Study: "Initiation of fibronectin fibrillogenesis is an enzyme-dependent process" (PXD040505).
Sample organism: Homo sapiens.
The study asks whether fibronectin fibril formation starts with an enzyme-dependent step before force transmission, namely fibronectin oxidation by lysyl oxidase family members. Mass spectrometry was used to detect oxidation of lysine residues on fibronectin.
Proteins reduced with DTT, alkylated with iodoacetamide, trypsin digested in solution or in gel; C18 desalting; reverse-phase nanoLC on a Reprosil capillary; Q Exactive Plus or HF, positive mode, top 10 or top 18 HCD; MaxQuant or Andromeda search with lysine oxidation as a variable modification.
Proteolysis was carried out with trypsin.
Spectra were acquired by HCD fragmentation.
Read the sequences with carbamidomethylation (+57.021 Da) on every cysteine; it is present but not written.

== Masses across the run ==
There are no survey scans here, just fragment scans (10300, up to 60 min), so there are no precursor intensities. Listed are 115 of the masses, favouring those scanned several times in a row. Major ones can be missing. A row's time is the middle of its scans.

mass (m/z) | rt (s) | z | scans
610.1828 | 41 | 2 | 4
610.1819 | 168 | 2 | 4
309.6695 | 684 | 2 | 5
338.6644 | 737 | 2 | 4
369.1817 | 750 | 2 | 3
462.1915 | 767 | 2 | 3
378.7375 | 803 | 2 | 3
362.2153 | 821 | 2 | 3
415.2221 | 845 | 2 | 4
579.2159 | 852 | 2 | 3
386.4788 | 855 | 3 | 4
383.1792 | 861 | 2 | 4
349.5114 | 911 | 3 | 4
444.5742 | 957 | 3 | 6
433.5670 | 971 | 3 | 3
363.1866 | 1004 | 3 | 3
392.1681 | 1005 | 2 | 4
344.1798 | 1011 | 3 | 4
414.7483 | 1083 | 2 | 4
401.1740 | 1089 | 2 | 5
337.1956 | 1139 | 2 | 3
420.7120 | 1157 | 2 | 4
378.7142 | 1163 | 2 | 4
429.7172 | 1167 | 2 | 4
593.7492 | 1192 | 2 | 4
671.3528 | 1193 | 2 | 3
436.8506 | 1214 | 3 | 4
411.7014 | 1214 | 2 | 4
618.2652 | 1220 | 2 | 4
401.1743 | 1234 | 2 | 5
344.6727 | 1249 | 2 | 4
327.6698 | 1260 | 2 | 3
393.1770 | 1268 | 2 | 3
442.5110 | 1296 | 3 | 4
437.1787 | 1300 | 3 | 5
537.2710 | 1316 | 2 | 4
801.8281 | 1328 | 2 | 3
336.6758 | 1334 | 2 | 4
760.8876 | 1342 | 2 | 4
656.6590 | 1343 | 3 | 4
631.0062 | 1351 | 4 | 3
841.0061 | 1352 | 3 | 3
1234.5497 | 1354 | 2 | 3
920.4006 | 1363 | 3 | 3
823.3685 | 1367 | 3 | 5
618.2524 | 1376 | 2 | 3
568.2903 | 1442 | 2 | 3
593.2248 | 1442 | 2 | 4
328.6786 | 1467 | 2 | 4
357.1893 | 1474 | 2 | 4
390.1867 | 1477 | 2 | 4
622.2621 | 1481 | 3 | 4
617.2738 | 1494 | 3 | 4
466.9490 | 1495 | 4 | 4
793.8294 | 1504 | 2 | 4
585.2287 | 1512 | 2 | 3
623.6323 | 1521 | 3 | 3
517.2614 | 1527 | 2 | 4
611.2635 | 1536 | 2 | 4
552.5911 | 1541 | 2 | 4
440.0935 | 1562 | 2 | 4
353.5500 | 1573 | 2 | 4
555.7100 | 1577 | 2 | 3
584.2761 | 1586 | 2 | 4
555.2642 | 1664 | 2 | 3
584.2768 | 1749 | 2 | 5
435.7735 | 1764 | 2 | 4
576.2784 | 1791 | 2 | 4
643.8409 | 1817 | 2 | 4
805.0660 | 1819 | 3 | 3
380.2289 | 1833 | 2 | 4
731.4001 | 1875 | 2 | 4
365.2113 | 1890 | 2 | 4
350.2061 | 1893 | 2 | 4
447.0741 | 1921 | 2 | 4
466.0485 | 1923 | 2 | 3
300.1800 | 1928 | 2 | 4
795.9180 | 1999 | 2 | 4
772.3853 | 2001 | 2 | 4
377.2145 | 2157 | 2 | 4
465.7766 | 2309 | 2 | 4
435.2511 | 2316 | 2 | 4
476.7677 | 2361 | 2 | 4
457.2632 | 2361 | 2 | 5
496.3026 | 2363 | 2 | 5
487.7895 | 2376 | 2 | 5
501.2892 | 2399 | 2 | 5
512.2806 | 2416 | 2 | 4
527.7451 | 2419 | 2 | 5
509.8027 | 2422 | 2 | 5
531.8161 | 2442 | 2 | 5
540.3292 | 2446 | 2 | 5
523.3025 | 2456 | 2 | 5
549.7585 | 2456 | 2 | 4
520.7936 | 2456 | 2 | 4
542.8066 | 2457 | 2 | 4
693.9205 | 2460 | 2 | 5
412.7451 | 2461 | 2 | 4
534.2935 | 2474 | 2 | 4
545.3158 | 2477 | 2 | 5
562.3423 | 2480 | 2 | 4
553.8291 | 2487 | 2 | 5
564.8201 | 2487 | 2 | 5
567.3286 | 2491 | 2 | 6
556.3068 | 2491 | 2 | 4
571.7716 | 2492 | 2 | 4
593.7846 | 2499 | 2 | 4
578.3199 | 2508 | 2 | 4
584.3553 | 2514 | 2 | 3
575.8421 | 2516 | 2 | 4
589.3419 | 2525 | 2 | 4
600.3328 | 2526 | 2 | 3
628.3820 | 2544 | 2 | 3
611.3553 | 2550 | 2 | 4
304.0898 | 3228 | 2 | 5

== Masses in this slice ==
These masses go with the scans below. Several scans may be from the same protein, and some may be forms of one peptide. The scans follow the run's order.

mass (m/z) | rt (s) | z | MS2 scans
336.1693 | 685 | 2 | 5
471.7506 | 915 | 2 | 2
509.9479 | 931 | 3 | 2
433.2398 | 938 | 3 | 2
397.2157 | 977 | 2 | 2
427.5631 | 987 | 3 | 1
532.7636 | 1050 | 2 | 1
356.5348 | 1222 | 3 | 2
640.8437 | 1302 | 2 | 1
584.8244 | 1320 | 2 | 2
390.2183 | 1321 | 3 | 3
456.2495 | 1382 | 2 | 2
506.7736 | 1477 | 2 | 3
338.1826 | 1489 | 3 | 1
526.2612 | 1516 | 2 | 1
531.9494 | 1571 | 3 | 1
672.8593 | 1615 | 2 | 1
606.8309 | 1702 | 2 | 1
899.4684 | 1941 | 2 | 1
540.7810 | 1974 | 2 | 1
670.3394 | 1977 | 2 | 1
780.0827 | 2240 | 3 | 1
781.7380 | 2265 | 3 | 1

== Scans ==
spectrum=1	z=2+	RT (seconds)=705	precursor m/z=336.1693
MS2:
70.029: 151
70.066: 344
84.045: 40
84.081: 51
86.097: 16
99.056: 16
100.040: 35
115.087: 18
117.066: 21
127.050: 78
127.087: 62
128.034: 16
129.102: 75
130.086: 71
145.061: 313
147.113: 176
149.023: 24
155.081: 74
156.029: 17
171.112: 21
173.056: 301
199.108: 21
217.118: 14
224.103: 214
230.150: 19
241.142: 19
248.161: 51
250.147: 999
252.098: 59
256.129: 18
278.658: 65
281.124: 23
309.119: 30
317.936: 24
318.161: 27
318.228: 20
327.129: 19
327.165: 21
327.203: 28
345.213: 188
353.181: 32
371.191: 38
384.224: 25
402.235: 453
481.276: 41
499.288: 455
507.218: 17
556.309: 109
Call: N[+0.9840]GPGPTK
Assignment confidence: 0.99
Assignments: 70.07 immonium P | 84.08 immonium K-NH3 | 127.09 internal GP-CO | 129.10 y1-H2O | 130.09 y1-NH3 | 145.06 a2 | 147.11 y1 | 155.08 internal GP | 156.03 b2-NH3 | 171.11 internal PT-CO | 173.06 b2 | 199.11 internal PT | 230.15 y2-H2O | 241.14 y5-H2O(2+) | 248.16 y2 | 250.15 y5(2+) | 252.10 b3-H2O | 256.13 internal GPT | 278.66 y6(2+) | 309.12 b4-H2O | 327.13 b4 | 327.17 parent-H2O(2+) | 327.20 y3-H2O | 345.21 y3 | 353.18 internal PGPT | 384.22 y4-H2O | 402.24 y4 | 481.28 y5-H2O | 499.29 y5 | 507.22 b6-H2O | 556.31 y6

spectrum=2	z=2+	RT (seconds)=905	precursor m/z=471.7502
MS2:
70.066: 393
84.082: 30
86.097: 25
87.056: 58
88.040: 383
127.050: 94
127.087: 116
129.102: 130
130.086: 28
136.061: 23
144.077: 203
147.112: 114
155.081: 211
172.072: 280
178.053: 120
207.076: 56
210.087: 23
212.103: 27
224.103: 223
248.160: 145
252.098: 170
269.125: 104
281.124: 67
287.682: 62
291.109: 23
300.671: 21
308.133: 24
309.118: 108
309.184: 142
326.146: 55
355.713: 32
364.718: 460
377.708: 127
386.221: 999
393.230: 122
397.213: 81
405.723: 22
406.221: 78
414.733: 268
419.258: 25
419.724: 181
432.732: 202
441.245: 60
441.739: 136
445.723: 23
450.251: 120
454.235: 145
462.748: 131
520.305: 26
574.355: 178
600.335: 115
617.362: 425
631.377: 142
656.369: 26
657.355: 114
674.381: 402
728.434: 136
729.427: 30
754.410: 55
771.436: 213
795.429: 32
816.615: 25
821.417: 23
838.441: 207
Call: NGPGPTK[+43.0058]TK
Assignment confidence: 0.90
Assignments: 70.07 immonium P | 84.08 immonium K-NH3 | 87.06 a1 | 127.09 internal GP-CO | 129.10 y1-H2O | 130.09 y1-NH3 | 144.08 a2 | 147.11 y1 | 155.08 internal GP | 172.07 b2 | 212.10 internal GPG | 248.16 y2 | 252.10 b3-NH3 | 269.13 b3 | 300.67 y5-NH3(2+) | 308.13 b4-H2O | 309.12 b4-NH3 | 309.18 y5(2+) | 326.15 b4 | 377.71 y7-NH3(2+) | 386.22 y7(2+) | 405.72 y8-H2O(2+) | 406.22 y8-NH3(2+) | 414.73 y8(2+) | 419.26 y3 | 462.75 parent-H2O(2+) | 520.31 y4 | 600.34 y5-NH3 | 617.36 y5 | 656.37 y6-H2O | 657.36 y6-NH3 | 674.38 y6 | 754.41 y7-NH3 | 771.44 y7

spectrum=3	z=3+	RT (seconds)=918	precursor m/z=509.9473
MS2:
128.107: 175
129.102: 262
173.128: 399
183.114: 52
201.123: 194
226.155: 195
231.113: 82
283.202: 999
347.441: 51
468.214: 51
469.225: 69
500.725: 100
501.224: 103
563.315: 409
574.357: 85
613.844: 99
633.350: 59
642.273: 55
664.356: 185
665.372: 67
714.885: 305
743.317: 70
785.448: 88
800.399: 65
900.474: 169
Call: VTTTPKN[+0.9840]GPGPTKTK
Assignment confidence: 0.99
Assignments: 129.10 y1-H2O | 173.13 a2 | 183.11 b2-H2O | 201.12 b2 | 226.16 internal PK | 563.32 y11(2+) | 574.36 y5 | 613.84 y12(2+) | 664.36 y13(2+) | 714.89 y14(2+) | 785.45 y8 | 800.40 b8 | 900.47 y9

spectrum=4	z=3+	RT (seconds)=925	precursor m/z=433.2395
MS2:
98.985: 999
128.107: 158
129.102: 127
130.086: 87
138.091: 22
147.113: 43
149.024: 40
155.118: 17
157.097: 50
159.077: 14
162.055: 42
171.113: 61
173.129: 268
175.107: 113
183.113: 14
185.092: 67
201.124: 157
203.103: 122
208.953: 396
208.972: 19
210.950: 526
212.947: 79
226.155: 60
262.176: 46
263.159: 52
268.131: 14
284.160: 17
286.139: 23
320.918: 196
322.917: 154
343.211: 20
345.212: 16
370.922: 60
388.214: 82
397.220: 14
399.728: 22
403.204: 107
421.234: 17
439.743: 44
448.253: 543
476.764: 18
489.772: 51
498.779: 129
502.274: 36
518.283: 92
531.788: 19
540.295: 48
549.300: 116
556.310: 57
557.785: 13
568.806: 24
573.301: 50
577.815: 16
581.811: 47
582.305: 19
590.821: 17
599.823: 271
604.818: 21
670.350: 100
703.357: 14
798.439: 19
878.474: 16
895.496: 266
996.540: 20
Compared with scan 3, the neutral mass is about 230.12 Da lighter. The peaks in common include scan 3's b2. Moved by the same mass, divided by the ion's charge: that scan's y9 to 670.35 (y7 here), y11(2+) to 448.25 (y9(2+) here), y12(2+) to 498.78 (y10(2+) here), y13(2+) to 549.30 (y11(2+) here), y14(2+) to 599.82 (y12(2+) here).
Call: VTTTPKNGPGPTK
Assignment confidence: 0.99
Assignments: 129.10 y1-H2O | 130.09 y1-NH3 | 147.11 y1 | 173.13 a2 | 183.11 b2-H2O | 201.12 b2 | 284.16 b3-H2O | 345.21 y3 | 397.22 internal PKNG | 399.73 y8(2+) | 439.74 b9-H2O(2+) | 448.25 y9(2+) | 489.77 y10-H2O(2+) | 498.78 y10(2+) | 540.30 y11-H2O(2+) | 549.30 y11(2+) | 556.31 y6 | 590.82 y12-H2O(2+) | 599.82 y12(2+) | 670.35 y7 | 798.44 y8 | 878.47 b9-H2O | 895.50 y9 | 996.54 y10

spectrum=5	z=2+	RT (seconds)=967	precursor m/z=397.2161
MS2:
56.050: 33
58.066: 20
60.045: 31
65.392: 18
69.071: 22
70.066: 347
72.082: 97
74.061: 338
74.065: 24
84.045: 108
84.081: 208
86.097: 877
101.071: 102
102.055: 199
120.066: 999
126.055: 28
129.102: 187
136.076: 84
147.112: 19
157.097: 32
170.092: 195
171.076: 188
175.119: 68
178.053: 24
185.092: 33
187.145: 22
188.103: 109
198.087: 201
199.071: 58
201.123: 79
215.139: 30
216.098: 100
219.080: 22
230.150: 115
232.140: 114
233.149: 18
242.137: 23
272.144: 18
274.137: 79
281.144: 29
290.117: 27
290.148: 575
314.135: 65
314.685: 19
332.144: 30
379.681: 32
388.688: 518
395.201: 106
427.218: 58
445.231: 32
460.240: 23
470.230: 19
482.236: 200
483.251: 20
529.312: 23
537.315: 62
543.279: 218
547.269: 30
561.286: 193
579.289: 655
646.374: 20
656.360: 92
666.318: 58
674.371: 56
Call: TKTETIT
Assignment confidence: 0.90
Assignments: 74.06 a1 | 84.05 immonium E-H2O | 84.08 immonium K-NH3 | 86.10 immonium L/I | 102.06 y1-H2O | 120.07 y1 | 215.14 y2-H2O | 230.15 b2 | 233.15 y2 | 272.14 b5-H2O(2+) | 281.14 b5(2+) | 314.14 internal TET-H2O | 332.14 internal TET | 445.23 y4-H2O | 460.24 b4 | 543.28 b5-H2O | 561.29 b5 | 646.37 a6 | 656.36 b6-H2O | 674.37 b6

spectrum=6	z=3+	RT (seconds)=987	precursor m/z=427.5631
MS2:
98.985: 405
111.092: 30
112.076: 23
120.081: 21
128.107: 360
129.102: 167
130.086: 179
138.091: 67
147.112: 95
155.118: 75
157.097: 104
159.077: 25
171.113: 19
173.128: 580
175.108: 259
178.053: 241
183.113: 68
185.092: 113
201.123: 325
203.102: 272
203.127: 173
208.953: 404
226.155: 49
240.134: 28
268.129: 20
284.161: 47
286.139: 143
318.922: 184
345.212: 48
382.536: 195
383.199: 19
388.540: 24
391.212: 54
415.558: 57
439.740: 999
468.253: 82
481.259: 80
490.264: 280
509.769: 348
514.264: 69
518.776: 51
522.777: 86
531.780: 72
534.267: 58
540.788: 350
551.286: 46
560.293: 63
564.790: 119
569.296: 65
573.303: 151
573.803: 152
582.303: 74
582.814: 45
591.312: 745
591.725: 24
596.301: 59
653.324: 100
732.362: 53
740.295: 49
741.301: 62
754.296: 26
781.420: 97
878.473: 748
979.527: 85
Relative to scan 4, this peptide measures about 17.03 Da lighter. The peaks in common include scan 4's b2, y1 and y3. Moved by the same mass, divided by the ion's charge: scan 4's y7 to 653.32, y8 to 781.42, y8(2+) to 391.21, y9 to 878.47, y9(2+) to 439.74.
Call: VTTTPKN[-17.0265]GPGPTK
Assignment confidence: 0.70
Assignments: 129.10 y1-H2O | 130.09 y1-NH3 | 147.11 y1 | 173.13 a2 | 175.11 internal TT-CO | 183.11 b2-H2O | 185.09 internal TT-H2O | 201.12 b2 | 203.10 internal TT | 226.16 internal PK | 284.16 b3-H2O | 345.21 y3 | 391.21 y8(2+) | 439.74 y9(2+) | 481.26 y10-H2O(2+) | 490.26 y10(2+) | 531.78 y11-H2O(2+) | 534.27 internal PKN[-17.0265]GPG | 540.79 y11(2+) | 582.30 y12-H2O(2+) | 591.31 y12(2+) | 653.32 y7 | 781.42 y8 | 878.47 y9 | 979.53 y10

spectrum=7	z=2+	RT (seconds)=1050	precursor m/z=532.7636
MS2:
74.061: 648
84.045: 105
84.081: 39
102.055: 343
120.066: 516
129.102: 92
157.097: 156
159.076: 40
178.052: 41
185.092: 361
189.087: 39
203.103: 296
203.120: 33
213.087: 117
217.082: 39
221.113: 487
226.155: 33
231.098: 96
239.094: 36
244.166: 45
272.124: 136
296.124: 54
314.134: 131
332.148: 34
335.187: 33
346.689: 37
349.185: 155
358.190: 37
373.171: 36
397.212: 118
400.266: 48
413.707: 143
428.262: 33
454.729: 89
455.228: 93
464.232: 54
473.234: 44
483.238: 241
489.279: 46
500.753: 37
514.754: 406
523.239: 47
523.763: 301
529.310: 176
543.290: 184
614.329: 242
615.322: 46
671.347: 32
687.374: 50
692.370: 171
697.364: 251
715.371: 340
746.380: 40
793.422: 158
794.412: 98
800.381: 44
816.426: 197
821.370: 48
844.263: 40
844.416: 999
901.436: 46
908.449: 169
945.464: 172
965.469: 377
Call: ARVTDATETT
Assignment confidence: 0.99
Assignments: 74.06 immonium T | 84.05 immonium E-H2O | 102.06 y1-H2O | 120.07 y1 | 189.09 internal TD-CO | 203.10 y2-H2O | 213.09 internal TE-H2O | 217.08 internal TD | 221.11 y2 | 231.10 internal TE | 332.15 y3-H2O | 349.19 b7-H2O(2+) | 358.19 b7(2+) | 400.27 a4 | 413.71 b8-H2O(2+) | 428.26 b4 | 464.23 b9-H2O(2+) | 473.23 b9(2+) | 523.76 parent-H2O(2+) | 543.29 b5 | 614.33 b6 | 687.37 a7 | 697.36 b7-H2O | 715.37 b7 | 816.43 a8 | 844.42 b8 | 945.46 b9

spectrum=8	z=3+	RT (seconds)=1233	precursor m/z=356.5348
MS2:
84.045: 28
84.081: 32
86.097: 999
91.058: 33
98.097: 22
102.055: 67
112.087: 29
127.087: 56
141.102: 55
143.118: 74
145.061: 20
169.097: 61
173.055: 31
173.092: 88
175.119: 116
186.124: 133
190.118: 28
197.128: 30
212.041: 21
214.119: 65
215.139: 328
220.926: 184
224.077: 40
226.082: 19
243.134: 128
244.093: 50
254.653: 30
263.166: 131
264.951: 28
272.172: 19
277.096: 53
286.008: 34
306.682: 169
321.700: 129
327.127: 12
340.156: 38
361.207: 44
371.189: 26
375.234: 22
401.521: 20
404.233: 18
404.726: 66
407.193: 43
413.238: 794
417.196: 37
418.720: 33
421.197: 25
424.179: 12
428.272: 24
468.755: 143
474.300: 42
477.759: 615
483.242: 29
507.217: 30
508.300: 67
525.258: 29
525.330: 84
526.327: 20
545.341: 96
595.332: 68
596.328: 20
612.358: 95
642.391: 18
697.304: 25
Call: LENVSPPRR
Assignment confidence: 0.99
Assignments: 84.05 immonium E-H2O | 86.10 immonium L/I | 102.06 immonium E | 112.09 immonium R-NH3 | 175.12 y1 | 186.12 internal NV-CO | 214.12 internal NV | 215.14 a2 | 226.08 internal EN-H2O | 243.13 b2 | 244.09 internal EN | 254.65 y4-NH3(2+) | 263.17 y4(2+) | 306.68 y5(2+) | 404.23 y7-H2O(2+) | 404.73 y7-NH3(2+) | 413.24 y7(2+) | 428.27 y3 | 468.76 y8-H2O(2+) | 477.76 y8(2+) | 508.30 y4-NH3 | 525.33 y4 | 595.33 y5-NH3 | 612.36 y5

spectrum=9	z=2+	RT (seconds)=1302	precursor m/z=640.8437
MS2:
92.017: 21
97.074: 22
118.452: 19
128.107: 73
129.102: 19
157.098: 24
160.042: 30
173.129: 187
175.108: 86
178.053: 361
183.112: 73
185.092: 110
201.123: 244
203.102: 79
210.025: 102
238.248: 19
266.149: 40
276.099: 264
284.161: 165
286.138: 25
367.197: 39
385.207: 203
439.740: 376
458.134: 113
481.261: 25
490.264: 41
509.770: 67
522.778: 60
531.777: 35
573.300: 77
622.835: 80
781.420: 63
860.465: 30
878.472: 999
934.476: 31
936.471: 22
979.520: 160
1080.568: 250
Call: VTTTPKN[-17.0265]GPGPTK
Assignment confidence: 0.35
Assignments: 129.10 y1-H2O | 173.13 a2 | 175.11 internal TT-CO | 183.11 b2-H2O | 185.09 internal TT-H2O | 201.12 b2 | 203.10 internal TT | 284.16 b3-H2O | 385.21 b4-H2O | 439.74 y9(2+) | 481.26 y10-H2O(2+) | 490.26 y10(2+) | 531.78 y11-H2O(2+) | 781.42 y8 | 860.47 y9-H2O | 878.47 y9 | 936.47 b10 | 979.52 y10 | 1080.57 y11

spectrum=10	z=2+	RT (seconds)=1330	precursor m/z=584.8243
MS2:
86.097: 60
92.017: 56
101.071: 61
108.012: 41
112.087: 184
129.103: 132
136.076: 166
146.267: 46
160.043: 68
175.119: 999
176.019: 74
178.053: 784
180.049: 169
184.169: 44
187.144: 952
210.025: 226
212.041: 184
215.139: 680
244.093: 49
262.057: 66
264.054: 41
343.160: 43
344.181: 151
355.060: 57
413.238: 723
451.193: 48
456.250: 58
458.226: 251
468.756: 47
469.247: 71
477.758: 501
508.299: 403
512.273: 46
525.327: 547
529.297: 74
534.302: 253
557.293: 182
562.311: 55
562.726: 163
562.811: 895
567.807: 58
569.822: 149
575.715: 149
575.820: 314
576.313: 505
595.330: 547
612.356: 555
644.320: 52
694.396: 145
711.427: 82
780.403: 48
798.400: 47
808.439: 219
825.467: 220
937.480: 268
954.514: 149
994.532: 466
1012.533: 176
Compared with scan 8, the neutral mass is about 101.05 Da heavier. Shared peaks include that scan's y1, y4, y5, y7(2+) and y8(2+). Moved by the same mass: scan 8's b2 to 344.18 (b3 here).
Call: TLENVSPPRR
Assignment confidence: 0.99
Assignments: 86.10 immonium L/I | 112.09 immonium R-NH3 | 175.12 y1 | 187.14 a2 | 215.14 b2 | 244.09 internal EN | 343.16 internal ENV | 344.18 b3 | 413.24 y7(2+) | 458.23 b4 | 468.76 y8-H2O(2+) | 469.25 y8-NH3(2+) | 477.76 y8(2+) | 508.30 y4-NH3 | 525.33 y4 | 529.30 a5 | 534.30 y9(2+) | 557.29 b5 | 575.82 parent-H2O(2+) | 576.31 parent-NH3(2+) | 595.33 y5-NH3 | 612.36 y5 | 644.32 b6 | 694.40 y6-NH3 | 711.43 y6 | 808.44 y7-NH3 | 825.47 y7 | 937.48 y8-NH3 | 954.51 y8 | 994.53 b9

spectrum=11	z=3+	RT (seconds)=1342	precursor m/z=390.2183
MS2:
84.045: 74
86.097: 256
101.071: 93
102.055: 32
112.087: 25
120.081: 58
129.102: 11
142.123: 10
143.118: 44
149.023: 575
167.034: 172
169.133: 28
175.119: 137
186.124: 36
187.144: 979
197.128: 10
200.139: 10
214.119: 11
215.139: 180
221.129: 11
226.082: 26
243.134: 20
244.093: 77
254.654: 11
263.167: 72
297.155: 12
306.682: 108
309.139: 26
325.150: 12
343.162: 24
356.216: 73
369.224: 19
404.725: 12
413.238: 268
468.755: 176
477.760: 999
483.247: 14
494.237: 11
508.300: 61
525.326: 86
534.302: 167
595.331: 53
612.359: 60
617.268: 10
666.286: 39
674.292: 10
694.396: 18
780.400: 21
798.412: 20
The same neutral mass as scan 10, at another charge and at about the same time. The peaks in common include scan 10's b2, y1, y4, y5, y7(2+), y8(2+) and y9(2+).
Call: TLENVSPPRR
Assignment confidence: 0.99
Assignments: 84.05 immonium E-H2O | 86.10 immonium L/I | 102.06 immonium E | 112.09 immonium R-NH3 | 175.12 y1 | 186.12 internal NV-CO | 187.14 a2 | 197.13 b2-H2O | 214.12 internal NV | 215.14 b2 | 226.08 internal EN-H2O | 243.13 internal LE | 244.09 internal EN | 254.65 y4-NH3(2+) | 263.17 y4(2+) | 306.68 y5(2+) | 325.15 internal ENV-H2O | 343.16 internal ENV | 356.22 y6(2+) | 404.73 y7-NH3(2+) | 413.24 y7(2+) | 468.76 y8-H2O(2+) | 477.76 y8(2+) | 508.30 y4-NH3 | 525.33 y4 | 534.30 y9(2+) | 595.33 y5-NH3 | 612.36 y5 | 694.40 y6-NH3

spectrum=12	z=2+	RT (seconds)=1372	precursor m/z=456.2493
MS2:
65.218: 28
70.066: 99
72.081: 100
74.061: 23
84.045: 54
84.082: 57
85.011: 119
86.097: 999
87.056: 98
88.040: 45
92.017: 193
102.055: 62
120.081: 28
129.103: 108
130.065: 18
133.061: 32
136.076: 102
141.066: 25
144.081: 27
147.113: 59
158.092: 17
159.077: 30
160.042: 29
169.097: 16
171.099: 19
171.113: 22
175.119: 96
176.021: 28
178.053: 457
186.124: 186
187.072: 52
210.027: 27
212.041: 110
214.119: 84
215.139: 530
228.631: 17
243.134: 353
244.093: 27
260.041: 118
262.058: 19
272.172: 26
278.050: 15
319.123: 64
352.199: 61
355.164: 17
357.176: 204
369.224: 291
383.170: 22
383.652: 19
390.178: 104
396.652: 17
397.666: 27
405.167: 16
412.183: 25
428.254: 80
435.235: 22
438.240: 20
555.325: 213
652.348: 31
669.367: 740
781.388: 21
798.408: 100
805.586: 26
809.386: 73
Compared with scan 8, this peptide measures about 156.10 Da lighter. The peaks in common include scan 8's b2 and y1. Moved by the same mass, divided by the ion's charge: that scan's y3 to 272.17 (y2 here), y4 to 369.22 (y3 here), y5(2+) to 228.63 (y4(2+) here).
Call: LENVSPPR
Assignment confidence: 0.99
Assignments: 70.07 immonium P | 72.08 immonium V | 84.05 immonium E-H2O | 86.10 immonium L/I | 87.06 immonium N | 102.06 immonium E | 158.09 y1-NH3 | 175.12 y1 | 186.12 internal NV-CO | 214.12 internal NV | 215.14 a2 | 228.63 y4(2+) | 243.13 b2 | 244.09 internal EN | 272.17 y2 | 352.20 y3-NH3 | 357.18 b3 | 369.22 y3 | 555.33 y5 | 669.37 y6 | 781.39 y7-NH3 | 798.41 y7

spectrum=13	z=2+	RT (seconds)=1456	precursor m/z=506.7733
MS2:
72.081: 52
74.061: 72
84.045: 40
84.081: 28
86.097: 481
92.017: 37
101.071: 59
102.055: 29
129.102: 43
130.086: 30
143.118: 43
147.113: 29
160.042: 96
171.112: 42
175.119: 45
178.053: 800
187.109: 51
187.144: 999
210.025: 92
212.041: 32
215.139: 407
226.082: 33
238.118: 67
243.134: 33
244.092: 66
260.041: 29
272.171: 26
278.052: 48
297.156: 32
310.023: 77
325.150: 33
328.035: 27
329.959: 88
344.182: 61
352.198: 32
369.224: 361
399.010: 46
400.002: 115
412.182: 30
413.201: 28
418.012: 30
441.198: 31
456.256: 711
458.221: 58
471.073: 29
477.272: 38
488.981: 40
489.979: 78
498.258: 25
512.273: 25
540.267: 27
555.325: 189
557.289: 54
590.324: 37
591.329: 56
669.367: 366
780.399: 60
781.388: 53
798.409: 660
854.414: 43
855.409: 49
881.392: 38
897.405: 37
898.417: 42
Relative to scan 12, the neutral mass is about 101.05 Da heavier. The peaks in common include that scan's y1, y2, y3, y5, y6 and y7. Moved by the same mass: scan 12's b2 to 344.18 (b3 here), b3 to 458.22 (b4 here).
Call: TLENVSPPR
Assignment confidence: 0.99
Assignments: 72.08 immonium V | 74.06 a1 | 84.05 immonium E-H2O | 86.10 immonium L/I | 102.06 immonium E | 175.12 y1 | 187.11 internal VS | 187.14 a2 | 215.14 b2 | 226.08 internal EN-H2O | 243.13 internal LE | 244.09 internal EN | 272.17 y2 | 344.18 b3 | 352.20 y3-NH3 | 369.22 y3 | 441.20 b4-NH3 | 456.26 y4 | 458.22 b4 | 498.26 parent-NH3(2+) | 540.27 b5-NH3 | 555.33 y5 | 557.29 b5 | 669.37 y6 | 780.40 y7-H2O | 781.39 y7-NH3 | 798.41 y7

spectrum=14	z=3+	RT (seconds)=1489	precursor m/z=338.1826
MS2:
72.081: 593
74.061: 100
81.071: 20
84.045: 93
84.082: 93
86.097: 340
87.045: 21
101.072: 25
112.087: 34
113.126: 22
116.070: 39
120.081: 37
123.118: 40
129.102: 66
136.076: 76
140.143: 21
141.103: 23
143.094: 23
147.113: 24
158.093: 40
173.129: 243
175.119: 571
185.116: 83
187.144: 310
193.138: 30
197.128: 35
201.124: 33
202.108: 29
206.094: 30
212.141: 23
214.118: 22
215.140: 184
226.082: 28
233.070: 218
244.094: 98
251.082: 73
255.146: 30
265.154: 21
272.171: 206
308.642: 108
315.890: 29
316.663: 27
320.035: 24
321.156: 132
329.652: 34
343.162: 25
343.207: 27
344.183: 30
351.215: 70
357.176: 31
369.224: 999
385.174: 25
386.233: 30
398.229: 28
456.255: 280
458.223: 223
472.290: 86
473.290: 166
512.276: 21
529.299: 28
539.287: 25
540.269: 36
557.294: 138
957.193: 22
Same neutral mass as scan 13, in a different charge state. The peaks in common include that scan's b2, b3, b4, b5, y1, y2, y3 and y4.
Call: TLENVSPPR
Assignment confidence: 0.99
Assignments: 72.08 immonium V | 74.06 a1 | 84.05 immonium E-H2O | 86.10 immonium L/I | 112.09 immonium R-NH3 | 158.09 y1-NH3 | 175.12 y1 | 185.12 y3(2+) | 187.14 a2 | 197.13 b2-H2O | 214.12 internal NV | 215.14 b2 | 226.08 internal EN-H2O | 244.09 internal EN | 255.15 y2-NH3 | 272.17 y2 | 343.16 internal ENV | 344.18 b3 | 351.22 y3-H2O | 357.18 internal LEN | 369.22 y3 | 456.26 y4 | 458.22 b4 | 529.30 a5 | 539.29 b5-H2O | 540.27 b5-NH3 | 557.29 b5

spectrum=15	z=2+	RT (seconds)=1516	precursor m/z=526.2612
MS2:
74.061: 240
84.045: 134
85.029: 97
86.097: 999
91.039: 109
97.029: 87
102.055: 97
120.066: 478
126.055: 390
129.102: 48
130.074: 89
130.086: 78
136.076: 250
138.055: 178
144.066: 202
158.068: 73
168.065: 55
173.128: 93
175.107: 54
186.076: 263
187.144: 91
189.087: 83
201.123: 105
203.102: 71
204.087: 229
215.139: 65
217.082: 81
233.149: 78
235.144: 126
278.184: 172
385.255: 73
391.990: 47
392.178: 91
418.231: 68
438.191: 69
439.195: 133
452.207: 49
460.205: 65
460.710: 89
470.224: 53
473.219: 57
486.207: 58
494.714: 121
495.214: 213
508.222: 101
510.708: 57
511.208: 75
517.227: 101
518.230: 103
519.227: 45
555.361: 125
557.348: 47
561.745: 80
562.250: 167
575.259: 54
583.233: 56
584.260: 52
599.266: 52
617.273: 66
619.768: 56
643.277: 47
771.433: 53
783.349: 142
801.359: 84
Call: VTDATETTIT
Assignment confidence: 0.75
Assignments: 74.06 immonium T | 84.05 immonium E-H2O | 86.10 immonium L/I | 102.06 y1-H2O | 120.07 y1 | 173.13 a2 | 201.12 b2 | 215.14 y2-H2O | 233.15 y2 | 470.22 b5-H2O | 599.27 b6-H2O | 617.27 b6 | 801.36 b8-H2O

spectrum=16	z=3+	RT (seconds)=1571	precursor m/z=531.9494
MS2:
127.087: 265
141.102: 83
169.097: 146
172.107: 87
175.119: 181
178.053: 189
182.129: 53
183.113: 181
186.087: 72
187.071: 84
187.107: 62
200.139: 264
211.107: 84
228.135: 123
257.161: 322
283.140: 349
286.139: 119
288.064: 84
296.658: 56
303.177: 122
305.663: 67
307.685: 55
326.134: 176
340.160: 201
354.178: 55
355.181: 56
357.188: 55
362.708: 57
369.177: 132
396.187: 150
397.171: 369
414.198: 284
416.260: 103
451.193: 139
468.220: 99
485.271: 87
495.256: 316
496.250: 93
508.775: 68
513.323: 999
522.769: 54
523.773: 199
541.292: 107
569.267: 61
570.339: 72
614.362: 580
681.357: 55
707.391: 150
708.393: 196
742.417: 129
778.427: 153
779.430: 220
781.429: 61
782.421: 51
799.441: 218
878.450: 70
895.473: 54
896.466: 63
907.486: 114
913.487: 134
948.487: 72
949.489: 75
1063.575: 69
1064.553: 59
Call: QVDAVPANGQTPIQR
Assignment confidence: 0.99
Assignments: 141.10 internal PA-CO | 169.10 internal PA | 175.12 y1 | 186.09 internal AN | 187.07 internal DA | 200.14 a2 | 211.11 b2-NH3 | 228.14 b2 | 257.16 y4(2+) | 283.14 internal PAN | 286.14 internal VDA | 303.18 y2 | 307.69 y5(2+) | 326.13 b3-NH3 | 340.16 internal PANG | 362.71 y6-H2O(2+) | 396.19 b4-H2O | 397.17 b4-NH3 | 414.20 b4 | 416.26 y3 | 468.22 internal PANGQ | 495.26 b5-H2O | 541.29 y10(2+) | 569.27 internal PANGQT | 614.36 y5 | 681.36 b7 | 742.42 y6 | 781.43 y7-H2O | 782.42 y7-NH3 | 799.44 y7 | 895.47 y8-H2O | 896.47 y8-NH3 | 913.49 y8 | 1064.55 y10-NH3

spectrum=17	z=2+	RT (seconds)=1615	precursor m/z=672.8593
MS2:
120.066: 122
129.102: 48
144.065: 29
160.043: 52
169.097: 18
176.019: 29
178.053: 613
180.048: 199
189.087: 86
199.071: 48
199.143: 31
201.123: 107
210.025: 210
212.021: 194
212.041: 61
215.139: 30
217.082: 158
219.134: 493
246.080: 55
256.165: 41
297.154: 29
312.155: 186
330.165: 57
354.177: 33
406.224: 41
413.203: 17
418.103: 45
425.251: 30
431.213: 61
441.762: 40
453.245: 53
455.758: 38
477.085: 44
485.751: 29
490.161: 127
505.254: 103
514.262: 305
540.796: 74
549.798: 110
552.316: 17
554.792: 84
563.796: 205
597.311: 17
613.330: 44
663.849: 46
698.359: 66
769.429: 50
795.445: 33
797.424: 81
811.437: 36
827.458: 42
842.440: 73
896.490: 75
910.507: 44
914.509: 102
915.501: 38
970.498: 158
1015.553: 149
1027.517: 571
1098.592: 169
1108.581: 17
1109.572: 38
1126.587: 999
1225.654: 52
Call: DTLTSRPAQGVVT
Assignment confidence: 0.99
Assignments: 120.07 y1 | 169.10 internal PA | 189.09 a2 | 199.07 b2-H2O | 199.14 internal VV | 201.12 y2-H2O | 215.14 internal TL | 217.08 b2 | 219.13 y2 | 256.17 internal GVV | 297.15 internal PAQ | 312.16 b3-H2O | 330.17 b3 | 354.18 internal PAQG | 413.20 b4-H2O | 431.21 b4 | 453.25 internal PAQGV | 485.75 b9(2+) | 505.25 b10-H2O(2+) | 514.26 b10(2+) | 552.32 internal PAQGVV | 554.79 b11-H2O(2+) | 563.80 b11(2+) | 613.33 b12(2+) | 663.85 parent-H2O(2+) | 842.44 b8 | 896.49 y9-H2O | 914.51 y9 | 970.50 b9 | 1015.55 y10 | 1027.52 b10 | 1098.59 a11 | 1108.58 b11-H2O | 1126.59 b11 | 1225.65 b12

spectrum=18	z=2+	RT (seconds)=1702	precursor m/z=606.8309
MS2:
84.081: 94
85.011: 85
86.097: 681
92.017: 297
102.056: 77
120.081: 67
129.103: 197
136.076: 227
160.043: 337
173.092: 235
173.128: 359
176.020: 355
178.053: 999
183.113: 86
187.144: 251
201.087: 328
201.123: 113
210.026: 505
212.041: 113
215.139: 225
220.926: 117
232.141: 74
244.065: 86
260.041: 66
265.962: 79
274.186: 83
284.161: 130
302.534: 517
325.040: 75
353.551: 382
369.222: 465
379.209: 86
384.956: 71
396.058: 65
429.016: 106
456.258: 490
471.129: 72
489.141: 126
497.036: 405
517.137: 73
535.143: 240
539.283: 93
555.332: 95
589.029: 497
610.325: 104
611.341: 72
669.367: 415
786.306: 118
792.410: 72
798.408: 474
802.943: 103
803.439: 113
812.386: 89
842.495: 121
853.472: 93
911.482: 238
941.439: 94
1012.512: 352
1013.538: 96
Relative to scan 13, this peptide measures about 200.12 Da heavier. The peaks in common include scan 13's y3, y4, y5, y6 and y7.
Call: VTTLENVSPPR
Assignment confidence: 0.99
Assignments: 86.10 immonium L/I | 102.06 immonium E | 173.13 a2 | 183.11 b2-H2O | 201.12 b2 | 284.16 b3-H2O | 369.22 y3 | 456.26 y4 | 555.33 y5 | 669.37 y6 | 798.41 y7 | 911.48 y8

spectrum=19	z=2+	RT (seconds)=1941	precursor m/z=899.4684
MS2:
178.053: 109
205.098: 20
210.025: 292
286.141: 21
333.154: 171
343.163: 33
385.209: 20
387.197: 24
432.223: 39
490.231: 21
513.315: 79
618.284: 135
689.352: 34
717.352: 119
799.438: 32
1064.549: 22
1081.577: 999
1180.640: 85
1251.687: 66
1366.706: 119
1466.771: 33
Against scan 16, the neutral mass is about 204.10 Da heavier. Recurring here: scan 16's y7. Shifted by that mass: scan 16's b2 to 432.22 (b4 here), b4 to 618.28 (b6 here).
Call: GFQVDAVPANGQTPIQR
Assignment confidence: 0.99
Assignments: 205.10 b2 | 286.14 internal VDA | 333.15 b3 | 343.16 internal QVD | 385.21 internal VDAV | 432.22 b4 | 490.23 internal FQVD | 513.32 y4 | 618.28 b6 | 717.35 b7 | 799.44 y7 | 1064.55 y10-NH3 | 1081.58 y10 | 1180.64 y11 | 1251.69 y12 | 1366.71 y13

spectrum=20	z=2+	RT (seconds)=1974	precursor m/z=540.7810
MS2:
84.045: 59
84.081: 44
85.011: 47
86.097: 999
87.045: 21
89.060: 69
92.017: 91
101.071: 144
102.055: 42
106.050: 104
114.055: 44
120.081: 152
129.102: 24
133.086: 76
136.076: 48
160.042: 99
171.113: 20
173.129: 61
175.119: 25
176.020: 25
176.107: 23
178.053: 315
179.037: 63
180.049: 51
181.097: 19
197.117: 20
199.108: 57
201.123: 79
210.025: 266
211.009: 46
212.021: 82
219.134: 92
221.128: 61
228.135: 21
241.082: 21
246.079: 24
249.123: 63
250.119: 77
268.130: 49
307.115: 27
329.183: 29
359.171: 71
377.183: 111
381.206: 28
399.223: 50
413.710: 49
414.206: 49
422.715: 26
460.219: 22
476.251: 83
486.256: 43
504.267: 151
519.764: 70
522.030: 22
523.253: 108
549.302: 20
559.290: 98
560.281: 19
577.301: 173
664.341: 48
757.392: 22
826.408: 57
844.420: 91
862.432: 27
Call: FTQVTPTSLS
Assignment confidence: 0.99
Assignments: 84.05 immonium Q-NH3 | 86.10 immonium L/I | 101.07 immonium Q | 106.05 y1 | 120.08 immonium F | 171.11 internal TP-CO | 181.10 internal TP-H2O | 199.11 internal TP | 201.12 y2-H2O | 219.13 y2 | 221.13 a2 | 228.14 internal QV | 249.12 b2 | 329.18 internal TQV | 359.17 b3-H2O | 377.18 b3 | 399.22 internal VTPT | 476.25 b4 | 486.26 y5-H2O | 504.27 y5 | 549.30 a5 | 559.29 b5-H2O | 577.30 b5 | 757.39 b7-H2O | 844.42 b8-H2O | 862.43 b8

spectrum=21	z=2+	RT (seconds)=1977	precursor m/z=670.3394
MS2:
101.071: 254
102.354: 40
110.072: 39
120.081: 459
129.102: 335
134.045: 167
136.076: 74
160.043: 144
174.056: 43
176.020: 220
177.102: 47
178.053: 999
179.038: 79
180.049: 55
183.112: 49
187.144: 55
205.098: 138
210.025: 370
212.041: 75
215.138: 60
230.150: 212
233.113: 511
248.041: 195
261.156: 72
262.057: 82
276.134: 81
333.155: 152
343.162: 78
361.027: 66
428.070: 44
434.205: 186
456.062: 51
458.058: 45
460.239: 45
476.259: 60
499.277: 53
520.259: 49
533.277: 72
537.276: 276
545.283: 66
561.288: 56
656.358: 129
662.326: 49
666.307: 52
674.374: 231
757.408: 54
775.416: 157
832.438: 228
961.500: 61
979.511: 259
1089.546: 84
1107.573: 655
Compared with scan 5, the neutral mass is about 546.25 Da heavier. The peaks in common include scan 5's b2, b4, b5 and b6. Shifted by that mass: scan 5's y1 to 666.31 (y6 here).
Call: TKTETITGFQVD
Assignment confidence: 0.99
Assignments: 101.07 immonium Q | 120.08 immonium F | 134.05 y1 | 177.10 internal GF-CO | 187.14 internal TI-CO | 205.10 internal GF | 215.14 internal TI | 230.15 b2 | 233.11 y2 | 276.13 internal FQ | 333.16 internal GFQ | 343.16 y3-H2O | 434.21 internal TGFQ | 460.24 b4 | 545.28 b10-H2O(2+) | 561.29 b5 | 656.36 b6-H2O | 666.31 y6 | 674.37 b6 | 757.41 b7-H2O | 775.42 b7 | 832.44 b8 | 961.50 b9-H2O | 979.51 b9 | 1089.55 b10-H2O | 1107.57 b10

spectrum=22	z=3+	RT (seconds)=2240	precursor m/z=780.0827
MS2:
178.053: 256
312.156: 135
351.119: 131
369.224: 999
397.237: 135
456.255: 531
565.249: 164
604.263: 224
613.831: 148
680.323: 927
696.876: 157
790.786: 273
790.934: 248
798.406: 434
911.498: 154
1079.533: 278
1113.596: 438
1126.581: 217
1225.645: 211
Relative to scan 17, this peptide measures about 993.52 Da heavier. Recurring here: scan 17's b11 and b12. Moved by the same mass: that scan's y1 to 1113.60 (y10 here).
Call: DTLTSRPAQGVVTTLENVSPPR
Assignment confidence: 0.90
Assignments: 312.16 b3-H2O | 369.22 y3 | 456.26 y4 | 798.41 y7 | 911.50 y8 | 1113.60 y10 | 1126.58 b11 | 1225.65 b12

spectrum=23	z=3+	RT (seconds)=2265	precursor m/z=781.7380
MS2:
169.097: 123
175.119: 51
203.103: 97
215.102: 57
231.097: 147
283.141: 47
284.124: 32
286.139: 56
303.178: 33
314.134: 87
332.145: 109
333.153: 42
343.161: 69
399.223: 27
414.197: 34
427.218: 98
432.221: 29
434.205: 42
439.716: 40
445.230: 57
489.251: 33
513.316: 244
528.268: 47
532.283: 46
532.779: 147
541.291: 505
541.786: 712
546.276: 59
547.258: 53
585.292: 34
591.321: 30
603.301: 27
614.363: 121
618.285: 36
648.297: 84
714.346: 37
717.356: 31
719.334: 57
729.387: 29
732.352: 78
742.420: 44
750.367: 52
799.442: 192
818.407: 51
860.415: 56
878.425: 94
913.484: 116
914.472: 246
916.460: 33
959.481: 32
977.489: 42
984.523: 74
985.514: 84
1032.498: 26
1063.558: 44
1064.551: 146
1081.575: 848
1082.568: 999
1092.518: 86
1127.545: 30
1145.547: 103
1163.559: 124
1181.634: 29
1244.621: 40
Relative to scan 19, this peptide measures about 545.27 Da heavier. The peaks in common include scan 19's y4, y7 and y10. Shifted by that mass: scan 19's b2 to 750.37 (b7 here), b3 to 878.43 (b8 here), b4 to 977.49 (b9 here), b6 to 1163.56 (b11 here).
Call: TETITGFQVDAVPANGQTPIQR
Assignment confidence: 0.99
Assignments: 169.10 internal PA | 175.12 y1 | 203.10 a2 | 215.10 internal VD | 231.10 b2 | 283.14 internal PAN | 286.14 internal VDA | 303.18 y2 | 314.13 b3-H2O | 332.15 b3 | 333.15 internal GFQ | 343.16 internal QVD | 414.20 internal QVDA | 427.22 b4-H2O | 432.22 internal GFQV | 434.21 internal TGFQ | 445.23 b4 | 513.32 y4 | 528.27 b5-H2O | 532.28 y10-H2O(2+) | 532.78 y10-NH3(2+) | 541.29 y10(2+) | 546.28 b5 | 585.29 b6-H2O | 603.30 b6 | 614.36 y5 | 732.35 b7-H2O | 742.42 y6 | 750.37 b7 | 799.44 y7 | 860.42 b8-H2O | 878.43 b8 | 913.48 y8 | 959.48 b9-H2O | 977.49 b9 | 984.52 y9 | 1063.56 y10-H2O | 1064.55 y10-NH3 | 1081.58 y10 | 1092.52 b10 | 1145.55 b11-H2O | 1163.56 b11 | 1244.62 b12-H2O

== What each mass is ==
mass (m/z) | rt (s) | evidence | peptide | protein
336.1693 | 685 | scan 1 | N[+0.9840]GPGPTK | FN1
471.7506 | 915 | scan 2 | NGPGPTK[+43.0058]TK | FN1
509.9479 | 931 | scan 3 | VTTTPKN[+0.9840]GPGPTKTK | FN1
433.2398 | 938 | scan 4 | VTTTPKNGPGPTK | FN1
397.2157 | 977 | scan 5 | TKTETIT | FN1
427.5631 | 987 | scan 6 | VTTTPKN[-17.0265]GPGPTK (uncertain) | FN1, if the peptide is right
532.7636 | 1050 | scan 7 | ARVTDATETT | FN1
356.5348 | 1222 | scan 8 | LENVSPPRR | FN1
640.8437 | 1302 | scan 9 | VTTTPKN[-17.0265]GPGPTK (only a guess) | FN1, if the peptide is right
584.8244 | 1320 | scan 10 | TLENVSPPRR | FN1
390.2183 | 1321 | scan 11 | TLENVSPPRR | FN1
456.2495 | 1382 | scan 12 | LENVSPPR | FN1
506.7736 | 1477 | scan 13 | TLENVSPPR | FN1
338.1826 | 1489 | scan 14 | TLENVSPPR | FN1
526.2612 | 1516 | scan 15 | VTDATETTIT (uncertain) | FN1, if the peptide is right
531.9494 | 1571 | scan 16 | QVDAVPANGQTPIQR | FN1
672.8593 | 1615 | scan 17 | DTLTSRPAQGVVT | FN1
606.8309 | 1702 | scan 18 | VTTLENVSPPR | FN1
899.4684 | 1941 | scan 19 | GFQVDAVPANGQTPIQR | FN1
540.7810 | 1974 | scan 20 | FTQVTPTSLS | FN1
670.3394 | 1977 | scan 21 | TKTETITGFQVD | FN1
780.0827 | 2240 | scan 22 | DTLTSRPAQGVVTTLENVSPPR | FN1
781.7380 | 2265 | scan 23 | TETITGFQVDAVPANGQTPIQR | FN1

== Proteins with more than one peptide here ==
- Scans 1, 2, 3, 4, 5, 7, 8, 10, 11, 12, 13, 14, 16, 17, 18, 19, 20, 21, 22 and 23: 18 peptides of Fibronectin (FN1, P02751). These scans cover residues 1665-1679, 1821-1830, 1888-1920 and 1927-1950 of its 2477 residues. Scans 6, 9 and 15 may belong here too.